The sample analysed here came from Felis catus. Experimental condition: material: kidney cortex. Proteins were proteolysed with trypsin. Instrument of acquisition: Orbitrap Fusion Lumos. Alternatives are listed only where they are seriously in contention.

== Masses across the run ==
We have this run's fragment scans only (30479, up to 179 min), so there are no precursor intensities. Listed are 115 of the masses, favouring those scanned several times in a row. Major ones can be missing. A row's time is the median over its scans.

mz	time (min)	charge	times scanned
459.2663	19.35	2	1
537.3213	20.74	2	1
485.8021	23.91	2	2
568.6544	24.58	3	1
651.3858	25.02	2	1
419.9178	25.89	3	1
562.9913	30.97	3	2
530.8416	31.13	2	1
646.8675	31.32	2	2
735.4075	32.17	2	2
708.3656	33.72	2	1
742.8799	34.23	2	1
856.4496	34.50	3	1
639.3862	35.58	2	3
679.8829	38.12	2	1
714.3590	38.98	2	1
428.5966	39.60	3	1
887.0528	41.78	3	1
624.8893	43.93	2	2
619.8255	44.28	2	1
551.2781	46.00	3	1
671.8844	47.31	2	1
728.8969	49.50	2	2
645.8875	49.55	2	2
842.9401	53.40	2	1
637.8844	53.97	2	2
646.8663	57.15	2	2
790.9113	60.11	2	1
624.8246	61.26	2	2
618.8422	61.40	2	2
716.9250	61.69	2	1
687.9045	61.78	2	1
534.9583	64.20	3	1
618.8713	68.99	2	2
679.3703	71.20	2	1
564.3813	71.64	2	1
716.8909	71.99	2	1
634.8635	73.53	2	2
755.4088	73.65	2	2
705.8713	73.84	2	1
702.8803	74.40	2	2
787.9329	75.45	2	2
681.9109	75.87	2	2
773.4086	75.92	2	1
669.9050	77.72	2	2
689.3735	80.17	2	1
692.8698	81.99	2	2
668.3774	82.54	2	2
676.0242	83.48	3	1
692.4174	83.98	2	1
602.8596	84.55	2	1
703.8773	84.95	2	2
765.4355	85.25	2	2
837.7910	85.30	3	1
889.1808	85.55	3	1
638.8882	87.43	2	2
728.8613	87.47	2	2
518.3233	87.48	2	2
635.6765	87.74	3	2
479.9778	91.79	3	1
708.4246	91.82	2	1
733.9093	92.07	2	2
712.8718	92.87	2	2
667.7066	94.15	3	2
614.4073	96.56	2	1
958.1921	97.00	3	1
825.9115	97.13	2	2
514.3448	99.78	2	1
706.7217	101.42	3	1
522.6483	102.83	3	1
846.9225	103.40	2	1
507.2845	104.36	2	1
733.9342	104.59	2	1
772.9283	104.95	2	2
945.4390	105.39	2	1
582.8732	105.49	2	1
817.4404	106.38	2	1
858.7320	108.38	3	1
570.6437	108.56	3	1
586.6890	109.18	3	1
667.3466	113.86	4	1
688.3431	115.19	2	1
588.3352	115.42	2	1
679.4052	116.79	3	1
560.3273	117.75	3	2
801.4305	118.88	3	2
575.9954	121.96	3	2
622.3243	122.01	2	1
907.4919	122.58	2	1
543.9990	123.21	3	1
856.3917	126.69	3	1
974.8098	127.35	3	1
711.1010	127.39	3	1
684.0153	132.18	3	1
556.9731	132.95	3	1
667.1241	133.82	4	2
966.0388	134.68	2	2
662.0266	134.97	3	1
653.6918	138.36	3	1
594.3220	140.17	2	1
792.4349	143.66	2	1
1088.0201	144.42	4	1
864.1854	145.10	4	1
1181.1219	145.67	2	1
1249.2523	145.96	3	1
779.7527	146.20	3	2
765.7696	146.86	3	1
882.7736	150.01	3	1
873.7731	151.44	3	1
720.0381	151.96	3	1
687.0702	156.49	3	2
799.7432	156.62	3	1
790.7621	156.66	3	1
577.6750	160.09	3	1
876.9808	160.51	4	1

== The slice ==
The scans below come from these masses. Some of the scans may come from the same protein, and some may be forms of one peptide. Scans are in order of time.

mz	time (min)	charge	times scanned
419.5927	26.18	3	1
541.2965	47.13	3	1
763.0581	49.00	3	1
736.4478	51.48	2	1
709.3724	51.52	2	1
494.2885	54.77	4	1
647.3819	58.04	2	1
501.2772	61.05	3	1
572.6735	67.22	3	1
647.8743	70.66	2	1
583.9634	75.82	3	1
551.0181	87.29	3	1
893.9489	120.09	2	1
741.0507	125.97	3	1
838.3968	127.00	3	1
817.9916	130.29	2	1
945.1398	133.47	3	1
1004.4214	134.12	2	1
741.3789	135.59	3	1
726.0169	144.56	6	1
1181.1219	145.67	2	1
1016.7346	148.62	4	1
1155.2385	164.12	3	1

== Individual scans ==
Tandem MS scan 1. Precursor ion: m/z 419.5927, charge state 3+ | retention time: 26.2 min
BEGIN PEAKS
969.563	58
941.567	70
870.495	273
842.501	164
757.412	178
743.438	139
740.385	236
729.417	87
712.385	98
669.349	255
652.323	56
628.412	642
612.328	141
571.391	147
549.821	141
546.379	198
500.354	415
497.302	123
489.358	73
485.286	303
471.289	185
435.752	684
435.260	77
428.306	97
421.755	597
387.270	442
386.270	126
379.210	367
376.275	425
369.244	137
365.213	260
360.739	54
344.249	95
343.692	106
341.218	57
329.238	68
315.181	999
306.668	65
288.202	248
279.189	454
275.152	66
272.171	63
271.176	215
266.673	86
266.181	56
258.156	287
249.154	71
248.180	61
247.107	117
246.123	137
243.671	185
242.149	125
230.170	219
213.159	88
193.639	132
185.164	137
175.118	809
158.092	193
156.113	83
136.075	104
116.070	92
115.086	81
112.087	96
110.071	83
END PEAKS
Fragment annotation:
175.12 → y(1)
288.20 → y(2)
387.27 → y(3)
500.35 → y(4)
571.39 → y(5)
628.41 → y(6)
743.44 → y(7)
386.27 → b(1)
193.64 → b(1)(2+)
315.18 → b(3)(2+)
343.69 → b(4)(2+)
757.41 → b(5)
379.21 → b(5)(2+)
870.50 → b(6)
435.75 → b(6)(2+)
969.56 → b(7)
485.29 → b(7)(2+)
158.09 → y(1)-NH3
271.18 → y(2)-NH3
497.30 → b(2)-NH3
249.15 → b(2)-NH3(2+)
612.33 → b(3)-NH3
306.67 → b(3)-NH3(2+)
669.35 → b(4)-NH3
740.39 → b(5)-NH3
729.42 → a(5)
842.50 → a(6)
941.57 → a(7)
185.16 → internal LV-CO
213.16 → internal LV
242.15 → internal GAL
341.22 → internal GALV
112.09 → immonium R-NH3
230.17 → whole tag
Hits: {"[TMT6plex]-RQDGALVLR": "very strong, 99%"}
Source protein: Alpha-methylacyl-CoA racemase (SLC45A2, A0ABI7Y157)

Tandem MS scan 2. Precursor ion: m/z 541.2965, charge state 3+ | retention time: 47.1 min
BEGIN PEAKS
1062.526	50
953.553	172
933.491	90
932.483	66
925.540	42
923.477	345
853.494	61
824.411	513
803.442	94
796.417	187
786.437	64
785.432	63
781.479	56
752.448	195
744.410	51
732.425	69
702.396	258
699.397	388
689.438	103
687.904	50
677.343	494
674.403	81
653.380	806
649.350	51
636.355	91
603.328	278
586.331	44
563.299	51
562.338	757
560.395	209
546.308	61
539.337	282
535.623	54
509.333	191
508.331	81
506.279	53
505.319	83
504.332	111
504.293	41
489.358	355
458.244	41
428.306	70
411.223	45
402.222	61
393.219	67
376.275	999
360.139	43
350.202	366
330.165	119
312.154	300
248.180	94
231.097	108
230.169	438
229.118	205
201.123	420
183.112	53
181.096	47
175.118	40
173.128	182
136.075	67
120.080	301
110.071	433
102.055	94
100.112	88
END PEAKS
Fragment annotation:
376.28 → y(1)
505.32 → y(2)
562.34 → y(3)
699.40 → y(4)
350.20 → y(4)(2+)
506.28 → b(2)
563.30 → b(3)
677.34 → b(4)
824.41 → b(5)
923.48 → b(6)
649.35 → a(4)
796.42 → a(5)
535.62 → p-NH3(3+)
102.06 → immonium E
110.07 → immonium H
120.08 → immonium F
230.17 → whole tag
Hits: {"[TMT6plex]-FEGNFVHGEK[TMT6plex]": "very strong, 99%"}
Source protein: Histone-lysine N-methyltransferase SETD7 (A0ABI7VS31)

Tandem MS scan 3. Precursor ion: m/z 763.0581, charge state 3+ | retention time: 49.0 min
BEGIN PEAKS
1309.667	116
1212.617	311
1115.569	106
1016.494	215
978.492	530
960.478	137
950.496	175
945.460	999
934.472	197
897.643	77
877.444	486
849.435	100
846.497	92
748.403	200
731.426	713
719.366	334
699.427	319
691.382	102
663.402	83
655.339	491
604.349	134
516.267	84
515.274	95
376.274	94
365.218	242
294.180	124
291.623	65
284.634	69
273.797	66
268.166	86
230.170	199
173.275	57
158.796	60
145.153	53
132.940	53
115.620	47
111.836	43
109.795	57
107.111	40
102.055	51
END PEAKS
Fragment annotation:
719.37 → y(7)
945.46 → y(9)
1016.49 → y(10)
1115.57 → y(11)
1212.62 → y(12)
1309.67 → y(13)
655.34 → y(13)(2+)
604.35 → b(4)
691.38 → b(5)
748.40 → b(6)
877.44 → b(7)
978.49 → b(8)
960.48 → b(8)-H2O
950.50 → a(8)
268.17 → internal PVA
294.18 → internal PPV
365.22 → internal PPVA
102.06 → immonium E
230.17 → whole tag
Hits: {"[TMT6plex]-SSISSGETPPVAPEPTGTSTR": "very strong, 99%"}
Source protein: Caspase recruitment domain-containing protein (MAVS, A0ABI8AKZ1)

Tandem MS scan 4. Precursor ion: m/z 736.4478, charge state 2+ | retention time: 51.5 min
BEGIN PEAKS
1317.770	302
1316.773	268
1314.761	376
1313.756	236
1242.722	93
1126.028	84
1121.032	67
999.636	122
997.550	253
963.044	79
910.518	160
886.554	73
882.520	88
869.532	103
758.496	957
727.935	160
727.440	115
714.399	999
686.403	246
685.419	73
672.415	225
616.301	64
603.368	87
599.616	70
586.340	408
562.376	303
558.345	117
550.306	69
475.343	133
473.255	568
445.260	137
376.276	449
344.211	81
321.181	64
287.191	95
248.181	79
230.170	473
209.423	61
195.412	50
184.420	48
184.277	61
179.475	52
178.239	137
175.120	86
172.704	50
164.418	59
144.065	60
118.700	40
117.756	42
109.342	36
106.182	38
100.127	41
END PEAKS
Fragment annotation:
376.28 → y(1)
475.34 → y(2)
562.38 → y(3)
758.50 → y(5)
886.55 → y(6)
999.64 → y(7)
287.19 → b(1)
344.21 → b(2)
473.26 → b(3)
586.34 → b(4)
714.40 → b(5)
910.52 → b(7)
997.55 → b(8)
869.53 → y(6)-NH3
445.26 → a(3)
558.35 → a(4)
686.40 → a(5)
882.52 → a(7)
727.44 → p-H2O(2+)
727.94 → p-NH3(2+)
230.17 → whole tag
Hits: {"[TMT6plex]-GGEIQPVSVK[TMT6plex]": "very strong, 99%"}
Source protein: 10 kDa heat shock protein, mitochondrial (A0ABI7YC17)

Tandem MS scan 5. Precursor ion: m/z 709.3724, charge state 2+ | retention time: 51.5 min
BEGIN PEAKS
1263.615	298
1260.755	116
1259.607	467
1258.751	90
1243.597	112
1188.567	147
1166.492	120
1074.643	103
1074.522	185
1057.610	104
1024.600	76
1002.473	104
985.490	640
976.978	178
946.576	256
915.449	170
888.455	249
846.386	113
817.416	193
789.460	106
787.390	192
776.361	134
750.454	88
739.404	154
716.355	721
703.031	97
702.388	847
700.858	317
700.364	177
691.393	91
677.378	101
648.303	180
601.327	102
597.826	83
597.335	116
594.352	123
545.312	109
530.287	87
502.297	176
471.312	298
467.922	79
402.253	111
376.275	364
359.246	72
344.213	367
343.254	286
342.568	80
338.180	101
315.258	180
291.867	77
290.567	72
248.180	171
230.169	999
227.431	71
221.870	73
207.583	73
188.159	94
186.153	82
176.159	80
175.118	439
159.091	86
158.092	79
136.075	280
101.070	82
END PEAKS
Fragment annotation:
175.12 → y(1)
702.39 → y(6)
817.42 → y(7)
888.46 → y(8)
1074.52 → y(9)
344.21 → b(1)
530.29 → b(2)
601.33 → b(3)
716.36 → b(4)
787.39 → b(5)
915.45 → b(6)
1002.47 → b(7)
158.09 → y(1)-NH3
502.30 → a(2)
700.36 → p-H2O(2+)
700.86 → p-NH3(2+)
101.07 → immonium Q
159.09 → immonium W
230.17 → whole tag
Hits: {"[TMT6plex]-NWADAQSQLR": "very strong, 99%"}
Source protein: Protein transport protein SEC23 (SEC23B, A0ABI7VWI9)

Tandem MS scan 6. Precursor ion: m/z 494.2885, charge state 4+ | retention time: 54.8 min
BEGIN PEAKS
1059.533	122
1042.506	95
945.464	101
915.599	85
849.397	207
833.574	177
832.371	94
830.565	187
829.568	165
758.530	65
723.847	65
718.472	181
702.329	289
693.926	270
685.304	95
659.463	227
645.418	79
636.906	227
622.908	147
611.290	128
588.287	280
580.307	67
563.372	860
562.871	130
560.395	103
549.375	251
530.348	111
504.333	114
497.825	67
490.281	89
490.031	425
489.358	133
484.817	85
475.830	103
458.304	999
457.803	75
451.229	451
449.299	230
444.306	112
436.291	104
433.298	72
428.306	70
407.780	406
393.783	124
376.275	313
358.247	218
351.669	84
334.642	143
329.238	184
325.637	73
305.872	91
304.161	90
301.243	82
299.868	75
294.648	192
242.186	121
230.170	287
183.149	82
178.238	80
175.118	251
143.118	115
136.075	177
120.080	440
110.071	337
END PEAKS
Fragment annotation:
175.12 → y(1)
304.16 → y(2)
451.23 → y(3)
588.29 → y(4)
294.65 → y(4)(2+)
702.33 → y(5)
351.67 → y(5)(2+)
849.40 → y(6)
1059.53 → y(8)
358.25 → b(2)(2+)
407.78 → b(3)(2+)
915.60 → b(4)
458.30 → b(4)(2+)
563.37 → b(6)(2+)
636.91 → b(7)(2+)
693.93 → b(8)(2+)
685.30 → y(5)-NH3
832.37 → y(6)-NH3
1042.51 → y(8)-NH3
449.30 → b(4)-H2O(2+)
497.83 → b(5)-H2O(2+)
490.03 → p-NH3(4+)
110.07 → immonium H
120.08 → immonium F
230.17 → whole tag
490.28 → p-NH3(4+) M+1
Hits: {"[TMT6plex]-K[TMT6plex]QVTPLFNHFER": "very strong, 99%"}
Source protein: Aminopeptidase N (ANPEP, P79171)

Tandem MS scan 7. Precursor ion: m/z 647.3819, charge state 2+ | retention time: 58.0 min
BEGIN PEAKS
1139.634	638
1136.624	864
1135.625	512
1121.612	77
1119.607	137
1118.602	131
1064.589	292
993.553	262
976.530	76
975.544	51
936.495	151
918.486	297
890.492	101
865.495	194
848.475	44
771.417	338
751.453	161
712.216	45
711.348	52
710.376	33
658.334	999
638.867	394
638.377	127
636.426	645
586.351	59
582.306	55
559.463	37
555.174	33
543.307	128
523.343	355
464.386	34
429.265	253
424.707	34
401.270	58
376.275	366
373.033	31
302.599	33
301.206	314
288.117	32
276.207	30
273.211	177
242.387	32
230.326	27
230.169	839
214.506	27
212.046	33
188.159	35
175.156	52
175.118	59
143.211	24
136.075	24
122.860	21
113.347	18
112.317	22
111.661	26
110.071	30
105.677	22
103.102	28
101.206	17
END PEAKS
Fragment annotation:
376.28 → y(1)
523.34 → y(2)
636.43 → y(3)
751.45 → y(4)
865.50 → y(5)
993.55 → y(6)
301.21 → b(1)
429.27 → b(2)
543.31 → b(3)
658.33 → b(4)
771.42 → b(5)
918.49 → b(6)
848.48 → y(5)-NH3
975.54 → y(6)-H2O
976.53 → y(6)-NH3
273.21 → a(1)
401.27 → a(2)
890.49 → a(6)
638.38 → p-H2O(2+)
638.87 → p-NH3(2+)
230.17 → whole tag
Hits: {"[TMT6plex]-AQNDLFK[TMT6plex]": "very strong, 99%"}
Source protein: Aminopeptidase N (ANPEP, P79171)

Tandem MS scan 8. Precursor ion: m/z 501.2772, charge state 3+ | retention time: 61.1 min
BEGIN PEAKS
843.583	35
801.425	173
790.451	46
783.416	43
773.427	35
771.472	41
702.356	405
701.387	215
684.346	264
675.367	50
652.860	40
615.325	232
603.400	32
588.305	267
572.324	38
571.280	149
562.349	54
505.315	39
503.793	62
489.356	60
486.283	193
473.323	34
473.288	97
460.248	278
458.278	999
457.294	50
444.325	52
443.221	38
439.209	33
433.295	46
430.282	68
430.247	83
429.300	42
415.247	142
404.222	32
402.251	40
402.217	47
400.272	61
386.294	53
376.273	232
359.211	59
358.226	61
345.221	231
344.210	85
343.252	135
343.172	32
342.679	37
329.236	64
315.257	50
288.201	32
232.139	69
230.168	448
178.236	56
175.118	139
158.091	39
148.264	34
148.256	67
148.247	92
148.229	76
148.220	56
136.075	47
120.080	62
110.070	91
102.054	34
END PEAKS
Fragment annotation:
175.12 → y(1)
288.20 → y(2)
345.22 → y(3)
460.25 → y(4)
588.31 → y(5)
701.39 → y(6)
358.23 → b(1)
415.25 → b(2)
486.28 → b(3)
615.33 → b(4)
702.36 → b(5)
801.43 → b(6)
158.09 → y(1)-NH3
443.22 → y(4)-NH3
571.28 → y(5)-NH3
684.35 → b(5)-H2O
783.42 → b(6)-H2O
773.43 → a(6)
102.05 → immonium E
230.17 → whole tag
Hits: {"[TMT6plex]-QGAESVLQN[Deamidated]GLR": "very strong, 99%"}
Source protein: Solute carrier family 5 member 12 (SLC5A12, A0ABI7XJU8)

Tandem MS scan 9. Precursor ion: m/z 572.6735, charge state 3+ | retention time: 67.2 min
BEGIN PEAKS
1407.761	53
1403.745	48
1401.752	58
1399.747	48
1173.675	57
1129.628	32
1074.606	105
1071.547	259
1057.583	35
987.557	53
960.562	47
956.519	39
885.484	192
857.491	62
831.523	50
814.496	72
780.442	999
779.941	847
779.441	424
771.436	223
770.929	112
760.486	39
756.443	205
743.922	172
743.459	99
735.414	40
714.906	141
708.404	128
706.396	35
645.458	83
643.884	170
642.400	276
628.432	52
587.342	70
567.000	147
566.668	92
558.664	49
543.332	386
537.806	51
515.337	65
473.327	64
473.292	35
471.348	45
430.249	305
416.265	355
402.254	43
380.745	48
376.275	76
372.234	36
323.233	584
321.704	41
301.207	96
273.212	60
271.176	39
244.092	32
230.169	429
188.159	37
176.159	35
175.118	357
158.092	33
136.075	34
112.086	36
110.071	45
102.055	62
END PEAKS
Fragment annotation:
175.12 → y(1)
645.46 → y(3)
323.23 → y(3)(2+)
760.49 → y(4)
380.75 → y(4)(2+)
831.52 → y(5)
416.27 → y(5)(2+)
960.56 → y(6)
1074.61 → y(7)
537.81 → y(7)(2+)
1173.68 → y(8)
587.34 → y(8)(2+)
643.88 → y(9)(2+)
708.40 → y(10)(2+)
301.21 → b(1)
430.25 → b(2)
543.33 → b(3)
642.40 → b(4)
756.44 → b(5)
885.48 → b(6)
956.52 → b(7)
1071.55 → b(8)
714.91 → b(9)(2+)
158.09 → y(1)-NH3
271.18 → y(2)-NH3
628.43 → y(3)-NH3
743.46 → y(4)-NH3
372.23 → y(4)-NH3(2+)
814.50 → y(5)-NH3
1057.58 → y(7)-NH3
706.40 → b(9)-NH3(2+)
273.21 → a(1)
402.25 → a(2)
515.34 → a(3)
857.49 → a(6)
566.67 → p-H2O(3+)
567.00 → p-NH3(3+)
244.09 → internal NE
471.35 → internal K[TMT6plex]L
473.29 → internal DK[TMT6plex]
102.06 → immonium E
112.09 → immonium R-NH3
230.17 → whole tag
Hits: {"[TMT6plex]-AELVNEADK[TMT6plex]LR": "very strong, 99%"}
Source protein: Aminopeptidase N (ANPEP, P79171)

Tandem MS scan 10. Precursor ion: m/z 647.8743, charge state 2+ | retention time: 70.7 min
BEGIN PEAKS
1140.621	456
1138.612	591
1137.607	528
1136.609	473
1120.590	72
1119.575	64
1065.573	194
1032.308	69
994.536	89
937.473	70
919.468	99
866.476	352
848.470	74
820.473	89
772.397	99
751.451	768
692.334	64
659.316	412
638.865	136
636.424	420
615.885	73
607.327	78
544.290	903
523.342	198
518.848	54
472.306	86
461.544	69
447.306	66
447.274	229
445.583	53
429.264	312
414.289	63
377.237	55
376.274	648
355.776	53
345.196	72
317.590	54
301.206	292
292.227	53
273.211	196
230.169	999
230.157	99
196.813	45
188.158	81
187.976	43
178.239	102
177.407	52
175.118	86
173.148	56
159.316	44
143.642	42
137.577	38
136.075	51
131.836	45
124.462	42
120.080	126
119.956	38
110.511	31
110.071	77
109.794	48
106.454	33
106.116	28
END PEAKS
Relative to scan 7, this peptide measures about 0.98 Da heavier. Shared peaks include that scan's b(1), b(2), y(1), y(2), y(3) and y(4). Shifted by that mass: scan 7's b(3) to 544.29, b(4) to 659.32, b(5) to 772.40, b(6) to 919.47, y(5) to 866.48.
Fragment annotation:
376.27 → y(1)
523.34 → y(2)
636.42 → y(3)
751.45 → y(4)
866.48 → y(5)
994.54 → y(6)
301.21 → b(1)
429.26 → b(2)
544.29 → b(3)
659.32 → b(4)
772.40 → b(5)
919.47 → b(6)
848.47 → y(5)-H2O
273.21 → a(1)
638.87 → p-H2O(2+)
120.08 → immonium F
230.17 → whole tag
Hits: {"[TMT6plex]-AQN[Deamidated]DLFK[TMT6plex]": "very strong, 99%"}
Source protein: Aminopeptidase N (ANPEP, P79171)

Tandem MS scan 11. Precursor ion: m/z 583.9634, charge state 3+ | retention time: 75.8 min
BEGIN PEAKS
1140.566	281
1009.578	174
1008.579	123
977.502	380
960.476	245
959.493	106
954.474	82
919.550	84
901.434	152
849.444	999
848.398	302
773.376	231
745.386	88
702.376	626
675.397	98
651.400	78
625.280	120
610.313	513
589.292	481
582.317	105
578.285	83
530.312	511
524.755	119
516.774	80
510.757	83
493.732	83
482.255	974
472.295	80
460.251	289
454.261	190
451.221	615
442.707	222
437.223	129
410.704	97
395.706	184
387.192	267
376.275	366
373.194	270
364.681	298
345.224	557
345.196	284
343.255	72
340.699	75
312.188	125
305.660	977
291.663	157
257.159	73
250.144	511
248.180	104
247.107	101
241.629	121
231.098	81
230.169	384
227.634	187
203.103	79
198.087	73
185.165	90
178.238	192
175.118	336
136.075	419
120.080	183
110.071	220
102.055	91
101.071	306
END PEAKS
Fragment annotation:
175.12 → y(1)
345.22 → y(3)
460.25 → y(4)
589.29 → y(5)
702.38 → y(6)
849.44 → y(7)
977.50 → y(8)
1140.57 → y(9)
345.20 → b(1)
482.26 → b(2)
241.63 → b(2)(2+)
610.31 → b(3)
305.66 → b(3)(2+)
773.38 → b(4)
387.19 → b(4)(2+)
901.43 → b(5)
451.22 → b(5)(2+)
524.76 → b(6)(2+)
257.16 → y(2)-NH3
959.49 → y(8)-H2O
960.48 → y(8)-NH3
442.71 → b(5)-NH3(2+)
454.26 → a(2)
582.32 → a(3)
745.39 → a(4)
578.29 → p-NH3(3+)
101.07 → immonium Q
102.06 → immonium E
110.07 → immonium H
120.08 → immonium F
136.08 → immonium Y
230.17 → whole tag
Hits: {"[TMT6plex]-DHQYQFLEDAVR": "very strong, 99%"}
Source protein: Tripartite motif containing 28 (TRIM28, A0ABI8APN6)

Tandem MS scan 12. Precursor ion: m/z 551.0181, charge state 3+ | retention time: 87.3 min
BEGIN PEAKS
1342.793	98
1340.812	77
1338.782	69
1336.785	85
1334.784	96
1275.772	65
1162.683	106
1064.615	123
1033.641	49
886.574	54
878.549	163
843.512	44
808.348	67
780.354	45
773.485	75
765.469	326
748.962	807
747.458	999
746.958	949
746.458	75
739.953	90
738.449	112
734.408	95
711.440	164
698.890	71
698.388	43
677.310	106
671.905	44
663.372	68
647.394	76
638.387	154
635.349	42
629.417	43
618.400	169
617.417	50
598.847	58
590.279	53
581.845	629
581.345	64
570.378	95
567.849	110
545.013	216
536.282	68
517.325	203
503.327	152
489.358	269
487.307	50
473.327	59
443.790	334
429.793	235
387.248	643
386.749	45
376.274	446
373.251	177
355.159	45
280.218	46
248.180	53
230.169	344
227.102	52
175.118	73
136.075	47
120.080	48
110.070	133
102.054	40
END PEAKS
Fragment annotation:
376.27 → y(1)
489.36 → y(2)
618.40 → y(3)
765.47 → y(4)
878.55 → y(5)
1064.62 → y(7)
773.49 → b(3)
387.25 → b(3)(2+)
886.57 → b(4)
443.79 → b(4)(2+)
1033.64 → b(5)
517.33 → b(5)(2+)
1162.68 → b(6)
581.85 → b(6)(2+)
1275.77 → b(7)
638.39 → b(7)(2+)
747.46 → y(4)-H2O
545.01 → p-H2O(3+)
102.05 → immonium E
120.08 → immonium F
230.17 → whole tag
Hits: {"[TMT6plex]-K[TMT6plex]GEIFELK[TMT6plex]": "very strong, 99%"}
Source protein: AP complex subunit beta (AP2B1, A0ABI7YT77)

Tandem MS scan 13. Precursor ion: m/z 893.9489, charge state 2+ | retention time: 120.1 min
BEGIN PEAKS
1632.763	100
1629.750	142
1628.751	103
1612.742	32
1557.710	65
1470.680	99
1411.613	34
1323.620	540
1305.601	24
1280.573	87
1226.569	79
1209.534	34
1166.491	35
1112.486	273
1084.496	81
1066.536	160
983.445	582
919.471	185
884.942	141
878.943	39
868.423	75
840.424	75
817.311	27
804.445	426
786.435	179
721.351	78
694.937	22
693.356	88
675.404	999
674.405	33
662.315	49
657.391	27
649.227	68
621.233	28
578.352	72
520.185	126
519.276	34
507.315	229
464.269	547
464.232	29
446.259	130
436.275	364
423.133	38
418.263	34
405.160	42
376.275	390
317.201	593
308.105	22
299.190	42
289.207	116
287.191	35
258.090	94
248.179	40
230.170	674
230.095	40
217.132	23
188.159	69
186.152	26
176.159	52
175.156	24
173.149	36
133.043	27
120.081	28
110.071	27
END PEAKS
Fragment annotation:
376.28 → y(1)
507.32 → y(2)
578.35 → y(3)
675.40 → y(4)
804.45 → y(5)
919.47 → y(6)
1066.54 → y(7)
1226.57 → y(8)
1323.62 → y(9)
662.32 → y(9)(2+)
1470.68 → y(10)
317.20 → b(1)
464.27 → b(2)
721.35 → b(4)
868.42 → b(5)
983.45 → b(6)
1112.49 → b(7)
1209.53 → b(8)
1280.57 → b(9)
1411.61 → b(10)
657.39 → y(4)-H2O
786.44 → y(5)-H2O
1305.60 → y(9)-H2O
446.26 → b(2)-H2O
289.21 → a(1)
436.28 → a(2)
693.36 → a(4)
840.42 → a(5)
1084.50 → a(7)
884.94 → p-H2O(2+)
230.10 → internal PC[Carbamidomethyl]-CO
258.09 → internal PC[Carbamidomethyl]
308.11 → internal C[Carbamidomethyl]F
405.16 → internal FPC[Carbamidomethyl]
423.13 → internal C[Carbamidomethyl]FD
520.19 → internal PC[Carbamidomethyl]FD
649.23 → internal PC[Carbamidomethyl]FDE
120.08 → immonium F
133.04 → immonium C(cam)
230.17 → whole tag
Hits: {"[TMT6plex]-SFPC[Carbamidomethyl]FDEPAMK[TMT6plex]": "very strong, 99%"}
Source protein: Aminopeptidase N (ANPEP, P79171)

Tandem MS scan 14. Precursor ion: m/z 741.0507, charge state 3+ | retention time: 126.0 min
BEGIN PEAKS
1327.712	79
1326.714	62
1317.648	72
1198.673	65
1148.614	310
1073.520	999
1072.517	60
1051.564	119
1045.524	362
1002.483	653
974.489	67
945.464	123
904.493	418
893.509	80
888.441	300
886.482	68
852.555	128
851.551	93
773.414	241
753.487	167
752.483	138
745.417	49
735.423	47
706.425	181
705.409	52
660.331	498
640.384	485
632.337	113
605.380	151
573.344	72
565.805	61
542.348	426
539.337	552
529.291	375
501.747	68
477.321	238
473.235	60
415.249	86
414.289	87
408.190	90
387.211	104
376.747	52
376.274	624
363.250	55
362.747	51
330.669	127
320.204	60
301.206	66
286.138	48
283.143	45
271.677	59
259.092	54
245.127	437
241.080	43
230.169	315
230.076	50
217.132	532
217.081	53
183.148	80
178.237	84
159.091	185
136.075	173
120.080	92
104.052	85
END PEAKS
Fragment annotation:
376.27 → y(1)
539.34 → y(2)
640.38 → y(3)
904.49 → y(5)
1051.56 → y(6)
1148.61 → y(7)
415.25 → b(2)
529.29 → b(3)
660.33 → b(4)
773.41 → b(5)
888.44 → b(6)
945.46 → b(7)
1002.48 → b(8)
1073.52 → b(9)
1317.65 → b(11)
886.48 → y(5)-H2O
565.81 → y(7)-H2O(2+)
632.34 → a(4)
745.42 → a(5)
974.49 → a(8)
1045.52 → a(9)
217.13 → internal PF-CO
230.08 → internal DGG
245.13 → internal PF
286.14 → internal LDG
408.19 → internal PFY
104.05 → immonium M
120.08 → immonium F
136.08 → immonium Y
230.17 → whole tag
Hits: {"[TMT6plex]-GQNMLDGGAPFYTTYK[TMT6plex]": "very strong, 99%"}
Source protein: Alpha-methylacyl-CoA racemase (SLC45A2, A0ABI7Y157)
Apparently also in the isolation window: [TMT6plex]-ALQPIVSEEEWTQTK[TMT6plex], charge 3, m/z 739.74; its peaks: b(2) 414.29, y(2) 477.32, b(3) 542.35, y(3) 605.38, y(4) 706.43, b(5) 752.48, b(6) 851.55

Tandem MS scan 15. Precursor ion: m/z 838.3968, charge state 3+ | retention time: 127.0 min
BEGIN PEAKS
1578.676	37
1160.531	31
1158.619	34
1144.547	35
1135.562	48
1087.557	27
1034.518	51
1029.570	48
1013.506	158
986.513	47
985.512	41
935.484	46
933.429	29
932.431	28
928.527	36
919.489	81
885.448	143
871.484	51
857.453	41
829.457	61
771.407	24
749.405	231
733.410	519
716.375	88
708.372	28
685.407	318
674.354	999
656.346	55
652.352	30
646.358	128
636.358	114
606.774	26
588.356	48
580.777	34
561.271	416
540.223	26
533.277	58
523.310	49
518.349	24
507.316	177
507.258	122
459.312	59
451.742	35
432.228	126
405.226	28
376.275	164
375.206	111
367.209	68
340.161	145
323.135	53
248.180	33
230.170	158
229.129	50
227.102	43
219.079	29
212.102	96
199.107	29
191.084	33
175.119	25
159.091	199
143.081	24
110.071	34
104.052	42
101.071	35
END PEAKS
Fragment annotation:
376.28 → y(1)
507.32 → y(2)
636.36 → y(3)
733.41 → y(4)
367.21 → y(4)(2+)
919.49 → y(5)
1034.52 → y(6)
1135.56 → y(7)
432.23 → b(2)
561.27 → b(3)
674.35 → b(4)
771.41 → b(5)
885.45 → b(6)
1013.51 → b(7)
656.35 → b(4)-H2O
533.28 → a(3)
646.36 → a(4)
857.45 → a(6)
985.51 → a(7)
191.08 → internal SM-CO
199.11 → internal PE-CO
212.10 → internal PN
219.08 → internal SM
227.10 → internal PE
340.16 → internal PNQ
101.07 → immonium Q
104.05 → immonium M
159.09 → immonium W
230.17 → whole tag
986.51 → a(7) M+1
Hits: {"[TMT6plex]-SDELPNQM[Oxidation]SMTDWPEMK[TMT6plex]": "moderate, 70%", "[TMT6plex]-SDELPNQMSM[Oxidation]TDWPEMK[TMT6plex]": "very weak, 25%"}
Source protein: Alpha-methylacyl-CoA racemase (SLC45A2, A0ABI7Y157)

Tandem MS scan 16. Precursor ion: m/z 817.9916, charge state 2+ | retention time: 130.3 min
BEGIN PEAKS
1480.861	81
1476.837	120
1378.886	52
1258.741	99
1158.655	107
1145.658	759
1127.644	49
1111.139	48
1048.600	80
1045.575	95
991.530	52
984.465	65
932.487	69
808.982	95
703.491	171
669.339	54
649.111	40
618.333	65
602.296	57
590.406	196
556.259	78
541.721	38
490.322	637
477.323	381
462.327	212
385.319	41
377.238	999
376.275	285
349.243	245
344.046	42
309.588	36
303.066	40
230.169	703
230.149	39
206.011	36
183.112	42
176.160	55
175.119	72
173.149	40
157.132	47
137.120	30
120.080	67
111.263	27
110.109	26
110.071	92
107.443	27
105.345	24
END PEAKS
Fragment annotation:
376.28 → y(1)
477.32 → y(2)
590.41 → y(3)
703.49 → y(4)
1048.60 → y(7)
1145.66 → y(8)
1258.74 → y(9)
377.24 → b(1)
490.32 → b(2)
932.49 → b(6)
1045.58 → b(7)
1158.66 → b(8)
1127.64 → y(8)-H2O
349.24 → a(1)
462.33 → a(2)
808.98 → p-H2O(2+)
556.26 → internal PSEEL
669.34 → internal PSEELI
120.08 → immonium F
230.17 → whole tag
Hits: {"[TMT6plex]-FIPSEELITK[TMT6plex]": "very strong, 99%"}
Source protein: phytanoyl-CoA dioxygenase (PHYH, A0ABI7XLN2)

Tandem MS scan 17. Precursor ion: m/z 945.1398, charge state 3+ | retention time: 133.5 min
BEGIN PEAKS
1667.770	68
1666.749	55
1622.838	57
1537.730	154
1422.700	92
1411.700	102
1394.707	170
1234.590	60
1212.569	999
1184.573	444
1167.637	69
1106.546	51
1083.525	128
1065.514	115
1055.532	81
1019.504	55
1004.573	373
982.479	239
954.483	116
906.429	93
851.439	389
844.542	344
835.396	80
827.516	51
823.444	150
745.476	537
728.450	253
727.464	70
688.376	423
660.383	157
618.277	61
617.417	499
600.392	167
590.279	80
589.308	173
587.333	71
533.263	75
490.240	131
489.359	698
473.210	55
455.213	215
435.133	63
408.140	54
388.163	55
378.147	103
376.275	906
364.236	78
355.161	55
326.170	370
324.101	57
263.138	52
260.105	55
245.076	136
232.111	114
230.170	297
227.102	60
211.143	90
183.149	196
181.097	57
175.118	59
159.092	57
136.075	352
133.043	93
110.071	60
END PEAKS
Fragment annotation:
376.28 → y(1)
489.36 → y(2)
617.42 → y(3)
745.48 → y(4)
844.54 → y(5)
1004.57 → y(6)
1167.64 → y(7)
1411.70 → y(9)
490.24 → b(4)
589.31 → b(5)
688.38 → b(6)
851.44 → b(7)
982.48 → b(8)
1083.53 → b(9)
1212.57 → b(10)
1422.70 → b(12)
1537.73 → b(13)
600.39 → y(3)-NH3
727.46 → y(4)-H2O
728.45 → y(4)-NH3
827.52 → y(5)-NH3
473.21 → b(4)-NH3
1065.51 → b(9)-H2O
533.26 → b(9)-H2O(2+)
660.38 → a(6)
823.44 → a(7)
954.48 → a(8)
1055.53 → a(9)
1184.57 → a(10)
1394.71 → a(12)
183.15 → internal PI-CO
211.14 → internal PI
227.10 → internal EP
232.11 → internal C[Carbamidomethyl]V-CO
245.08 → internal DE
260.11 → internal C[Carbamidomethyl]V
263.14 → internal VY
324.10 → internal YC[Carbamidomethyl]
326.17 → internal PID
388.16 → internal C[Carbamidomethyl]VQ
408.14 → internal DEY
455.21 → internal EPID
618.28 → internal PIDEY
133.04 → immonium C(cam)
136.08 → immonium Y
230.17 → whole tag
Hits: {"RGFEVVYMTEPIDEYC[Carbamidomethyl]VQQLK[TMT6plex]": "very strong, 99%"}
Source protein: Histidine kinase/HSP90-like ATPase domain-containing protein (HSP90AB1, A0ABI7XV76)

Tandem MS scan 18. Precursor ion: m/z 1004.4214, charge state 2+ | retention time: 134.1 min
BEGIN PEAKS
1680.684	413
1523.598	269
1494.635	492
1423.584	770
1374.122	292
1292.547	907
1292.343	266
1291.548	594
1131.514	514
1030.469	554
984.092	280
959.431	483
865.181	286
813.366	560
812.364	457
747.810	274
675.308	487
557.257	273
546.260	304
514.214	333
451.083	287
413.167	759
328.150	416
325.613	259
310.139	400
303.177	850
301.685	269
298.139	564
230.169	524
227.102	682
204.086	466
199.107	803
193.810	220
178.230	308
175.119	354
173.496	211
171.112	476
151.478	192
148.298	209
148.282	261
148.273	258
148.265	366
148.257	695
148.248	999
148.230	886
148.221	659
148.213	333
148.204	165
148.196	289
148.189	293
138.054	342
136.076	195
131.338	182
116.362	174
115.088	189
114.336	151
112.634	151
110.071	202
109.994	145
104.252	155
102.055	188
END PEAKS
Fragment annotation: -
Hits: not identified

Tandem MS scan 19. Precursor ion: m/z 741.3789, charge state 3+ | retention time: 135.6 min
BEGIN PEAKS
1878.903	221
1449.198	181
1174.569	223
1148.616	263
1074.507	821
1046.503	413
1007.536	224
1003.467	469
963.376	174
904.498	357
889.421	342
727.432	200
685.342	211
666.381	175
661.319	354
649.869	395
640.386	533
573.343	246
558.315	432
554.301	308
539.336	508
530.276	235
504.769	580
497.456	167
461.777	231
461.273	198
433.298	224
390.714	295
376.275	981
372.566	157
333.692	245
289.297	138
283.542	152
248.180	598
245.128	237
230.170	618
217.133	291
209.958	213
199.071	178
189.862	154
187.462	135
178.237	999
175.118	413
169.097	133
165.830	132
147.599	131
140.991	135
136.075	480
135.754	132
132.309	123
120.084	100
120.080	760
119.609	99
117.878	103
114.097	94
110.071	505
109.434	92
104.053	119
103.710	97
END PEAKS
Relative to scan 14, the neutral mass is about 0.98 Da heavier. The peaks in common include scan 14's y(1), y(2), y(3), y(5) and y(7). Moved by the same mass: that scan's b(3) to 530.28, b(4) to 661.32, b(6) to 889.42, b(8) to 1003.47, b(9) to 1074.51.
Fragment annotation:
376.28 → y(1)
539.34 → y(2)
640.39 → y(3)
904.50 → y(5)
1148.62 → y(7)
530.28 → b(3)
661.32 → b(4)
889.42 → b(6)
1003.47 → b(8)
1074.51 → b(9)
104.05 → immonium M
120.08 → immonium F
136.08 → immonium Y
230.17 → whole tag
Hits: {"[TMT6plex]-GQN[Deamidated]MLDGGAPFYTTYK[TMT6plex]": "strong, 85%", "[TMT6plex]-GQ[Deamidated]NMLDGGAPFYTTYK[TMT6plex]": "very weak, 15%"}
Source protein: Alpha-methylacyl-CoA racemase (SLC45A2, A0ABI7Y157)

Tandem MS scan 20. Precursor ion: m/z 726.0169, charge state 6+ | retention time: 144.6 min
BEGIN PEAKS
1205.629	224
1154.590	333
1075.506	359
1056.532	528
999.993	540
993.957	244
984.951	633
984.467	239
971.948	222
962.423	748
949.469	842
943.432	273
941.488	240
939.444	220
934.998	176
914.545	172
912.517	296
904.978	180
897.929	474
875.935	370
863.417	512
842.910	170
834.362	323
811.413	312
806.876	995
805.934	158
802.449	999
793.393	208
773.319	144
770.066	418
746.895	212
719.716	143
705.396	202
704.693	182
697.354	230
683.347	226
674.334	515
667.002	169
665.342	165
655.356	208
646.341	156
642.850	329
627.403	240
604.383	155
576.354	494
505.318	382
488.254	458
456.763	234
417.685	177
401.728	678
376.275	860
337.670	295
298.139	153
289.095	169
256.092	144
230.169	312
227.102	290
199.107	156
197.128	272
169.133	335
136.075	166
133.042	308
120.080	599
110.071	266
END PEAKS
Fragment annotation:
912.52 → y(5)
456.76 → y(5)(2+)
697.35 → y(9)(2+)
746.90 → y(10)(2+)
811.41 → y(11)(2+)
875.94 → y(12)(2+)
949.47 → y(13)(2+)
999.99 → y(14)(2+)
667.00 → y(14)(3+)
1056.53 → y(15)(2+)
704.69 → y(15)(3+)
1154.59 → y(17)(2+)
770.07 → y(17)(3+)
488.25 → b(2)
674.33 → b(3)
834.36 → b(4)
962.42 → b(5)
1075.51 → b(6)
646.34 → a(3)
110.07 → immonium H
120.08 → immonium F
133.04 → immonium C(cam)
230.17 → whole tag
Hits: {"[TMT6plex]-EEWC[Carbamidomethyl]QIFDGTDAC[Carbamidomethyl]VTPVLTFEEVTQHDHNK[TMT6plex]ER with an M+2 precursor": "strong, 90%"}
Source protein: Alpha-methylacyl-CoA racemase (SLC45A2, A0ABI7Y157)

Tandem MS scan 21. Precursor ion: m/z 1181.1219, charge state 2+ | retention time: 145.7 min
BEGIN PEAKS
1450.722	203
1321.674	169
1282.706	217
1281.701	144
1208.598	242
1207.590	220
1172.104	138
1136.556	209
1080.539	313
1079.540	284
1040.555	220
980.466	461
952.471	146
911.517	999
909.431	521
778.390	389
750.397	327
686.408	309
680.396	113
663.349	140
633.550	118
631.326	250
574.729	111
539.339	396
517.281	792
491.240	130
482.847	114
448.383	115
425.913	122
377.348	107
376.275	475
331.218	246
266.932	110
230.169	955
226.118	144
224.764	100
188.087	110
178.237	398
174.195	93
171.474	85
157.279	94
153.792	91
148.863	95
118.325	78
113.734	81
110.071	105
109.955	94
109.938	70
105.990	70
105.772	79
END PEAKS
Fragment annotation:
376.28 → y(1)
539.34 → y(2)
686.41 → y(3)
911.52 → y(5)
1040.56 → y(6)
1281.70 → y(9)
331.22 → b(1)
517.28 → b(3)
631.33 → b(5)
778.39 → b(6)
909.43 → b(7)
980.47 → b(8)
1079.54 → b(9)
1136.56 → b(10)
1207.59 → b(11)
750.40 → a(6)
952.47 → a(8)
1172.10 → p-NH3(2+)
226.12 → internal PQ
230.17 → whole tag
1080.54 → b(9) M+1
1208.60 → b(11) M+1
1282.71 → y(9) M+1
Hits: {"[TMT6plex]-TADGGFMAVGAIEPQFYK[TMT6plex] with an M+1 precursor": "very strong, 99%"}
Source protein: Alpha-methylacyl-CoA racemase (SLC45A2, A0ABI7Y157)

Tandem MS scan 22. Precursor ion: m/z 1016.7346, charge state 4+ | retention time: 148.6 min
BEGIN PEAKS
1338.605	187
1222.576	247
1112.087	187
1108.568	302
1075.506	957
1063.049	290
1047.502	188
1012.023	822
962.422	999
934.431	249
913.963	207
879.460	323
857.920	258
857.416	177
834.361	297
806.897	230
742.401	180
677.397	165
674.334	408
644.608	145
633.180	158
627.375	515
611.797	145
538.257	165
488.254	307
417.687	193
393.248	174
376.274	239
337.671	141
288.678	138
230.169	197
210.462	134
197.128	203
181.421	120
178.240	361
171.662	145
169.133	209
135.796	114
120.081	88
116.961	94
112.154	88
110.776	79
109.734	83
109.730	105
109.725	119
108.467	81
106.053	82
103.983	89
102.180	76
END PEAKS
Fragment annotation:
376.27 → y(1)
627.38 → y(3)
742.40 → y(4)
879.46 → y(5)
1108.57 → y(7)
806.90 → y(11)(2+)
857.42 → y(12)(2+)
913.96 → y(13)(2+)
1012.02 → y(15)(2+)
1112.09 → y(17)(2+)
488.25 → b(2)
674.33 → b(3)
834.36 → b(4)
962.42 → b(5)
1075.51 → b(6)
1222.58 → b(7)
934.43 → a(5)
169.13 → internal PV-CO
197.13 → internal PV
120.08 → immonium F
230.17 → whole tag
857.92 → y(12)(2+) M+1
Hits: {"[TMT6plex]-EEWC[Carbamidomethyl]QIFDGTDAC[Carbamidomethyl]VTPVLTFEEVTQHDHNK[TMT6plex]": "very strong, 99%"}
Source protein: Alpha-methylacyl-CoA racemase (SLC45A2, A0ABI7Y157)

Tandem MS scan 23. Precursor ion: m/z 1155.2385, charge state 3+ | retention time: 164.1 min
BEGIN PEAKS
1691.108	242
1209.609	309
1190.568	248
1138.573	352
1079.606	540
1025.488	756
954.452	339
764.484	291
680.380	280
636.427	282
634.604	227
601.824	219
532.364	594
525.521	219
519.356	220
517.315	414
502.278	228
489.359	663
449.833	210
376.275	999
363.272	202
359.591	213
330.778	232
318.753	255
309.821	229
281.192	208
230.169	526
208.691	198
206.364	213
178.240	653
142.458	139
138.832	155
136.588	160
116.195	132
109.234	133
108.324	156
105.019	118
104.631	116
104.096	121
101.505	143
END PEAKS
Fragment annotation:
376.28 → y(1)
489.36 → y(2)
636.43 → y(3)
764.48 → y(4)
1079.61 → y(6)
517.32 → b(3)
680.38 → b(4)
954.45 → b(6)
1025.49 → b(7)
1138.57 → b(8)
1209.61 → b(9)
230.17 → whole tag
Hits: {"[TMT6plex]-STVYC[Carbamidomethyl]NAIAQGGEEEWNFVWEQFLK[TMT6plex]": "strong, 90%"}
Source protein: Aminopeptidase N (ANPEP, P79171)

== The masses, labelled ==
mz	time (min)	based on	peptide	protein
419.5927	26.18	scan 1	[TMT6plex]-RQDGALVLR	SLC45A2
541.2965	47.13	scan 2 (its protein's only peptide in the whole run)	[TMT6plex]-FEGNFVHGEK[TMT6plex]	Histone-lysine N-methyltransferase SETD7 (A0ABI7VS31) (rests on one peptide)
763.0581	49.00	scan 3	[TMT6plex]-SSISSGETPPVAPEPTGTSTR	MAVS
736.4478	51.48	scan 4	[TMT6plex]-GGEIQPVSVK[TMT6plex]	10 kDa heat shock protein, mitochondrial (A0ABI7YC17)
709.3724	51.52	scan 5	[TMT6plex]-NWADAQSQLR	SEC23B
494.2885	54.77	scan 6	[TMT6plex]-K[TMT6plex]QVTPLFNHFER	ANPEP
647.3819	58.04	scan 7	[TMT6plex]-AQNDLFK[TMT6plex]	ANPEP
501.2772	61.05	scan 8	[TMT6plex]-QGAESVLQN[Deamidated]GLR	SLC5A12
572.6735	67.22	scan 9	[TMT6plex]-AELVNEADK[TMT6plex]LR	ANPEP
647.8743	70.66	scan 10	[TMT6plex]-AQN[Deamidated]DLFK[TMT6plex]	ANPEP
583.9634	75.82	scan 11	[TMT6plex]-DHQYQFLEDAVR	TRIM28
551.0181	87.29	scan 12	[TMT6plex]-K[TMT6plex]GEIFELK[TMT6plex]	AP2B1
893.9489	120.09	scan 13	[TMT6plex]-SFPC[Carbamidomethyl]FDEPAMK[TMT6plex]	ANPEP
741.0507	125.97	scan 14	[TMT6plex]-GQNMLDGGAPFYTTYK[TMT6plex]	SLC45A2
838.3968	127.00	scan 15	[TMT6plex]-SDELPNQM[Oxidation]SMTDWPEMK[TMT6plex] (site uncertain)	SLC45A2
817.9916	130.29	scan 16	[TMT6plex]-FIPSEELITK[TMT6plex]	PHYH
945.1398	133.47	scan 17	RGFEVVYMTEPIDEYC[Carbamidomethyl]VQQLK[TMT6plex]	HSP90AB1
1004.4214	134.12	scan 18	unknown	-
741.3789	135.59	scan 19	[TMT6plex]-GQN[Deamidated]MLDGGAPFYTTYK[TMT6plex] (site uncertain)	SLC45A2
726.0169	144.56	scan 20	[TMT6plex]-EEWC[Carbamidomethyl]QIFDGTDAC[Carbamidomethyl]VTPVLTFEEVTQHDHNK[TMT6plex]ER with an M+2 precursor	SLC45A2
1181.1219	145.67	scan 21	[TMT6plex]-TADGGFMAVGAIEPQFYK[TMT6plex] with an M+1 precursor	SLC45A2
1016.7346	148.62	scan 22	[TMT6plex]-EEWC[Carbamidomethyl]QIFDGTDAC[Carbamidomethyl]VTPVLTFEEVTQHDHNK[TMT6plex]	SLC45A2
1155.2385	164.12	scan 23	[TMT6plex]-STVYC[Carbamidomethyl]NAIAQGGEEEWNFVWEQFLK[TMT6plex]	ANPEP

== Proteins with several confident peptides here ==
- Scans 1, 14, 15, 19, 20, 21 and 22: 6 peptides of Alpha-methylacyl-CoA racemase (SLC45A2, A0ABI7Y157). These scans cover residues 59-67, 209-242, 252-268 and 281-312 of its 362 residues.
- Scans 6, 7, 9, 10, 13 and 23: 5 peptides of Aminopeptidase N (ANPEP, P79171). These scans cover residues 219-229, 608-614, 725-736 and 795-830 of its 967 residues.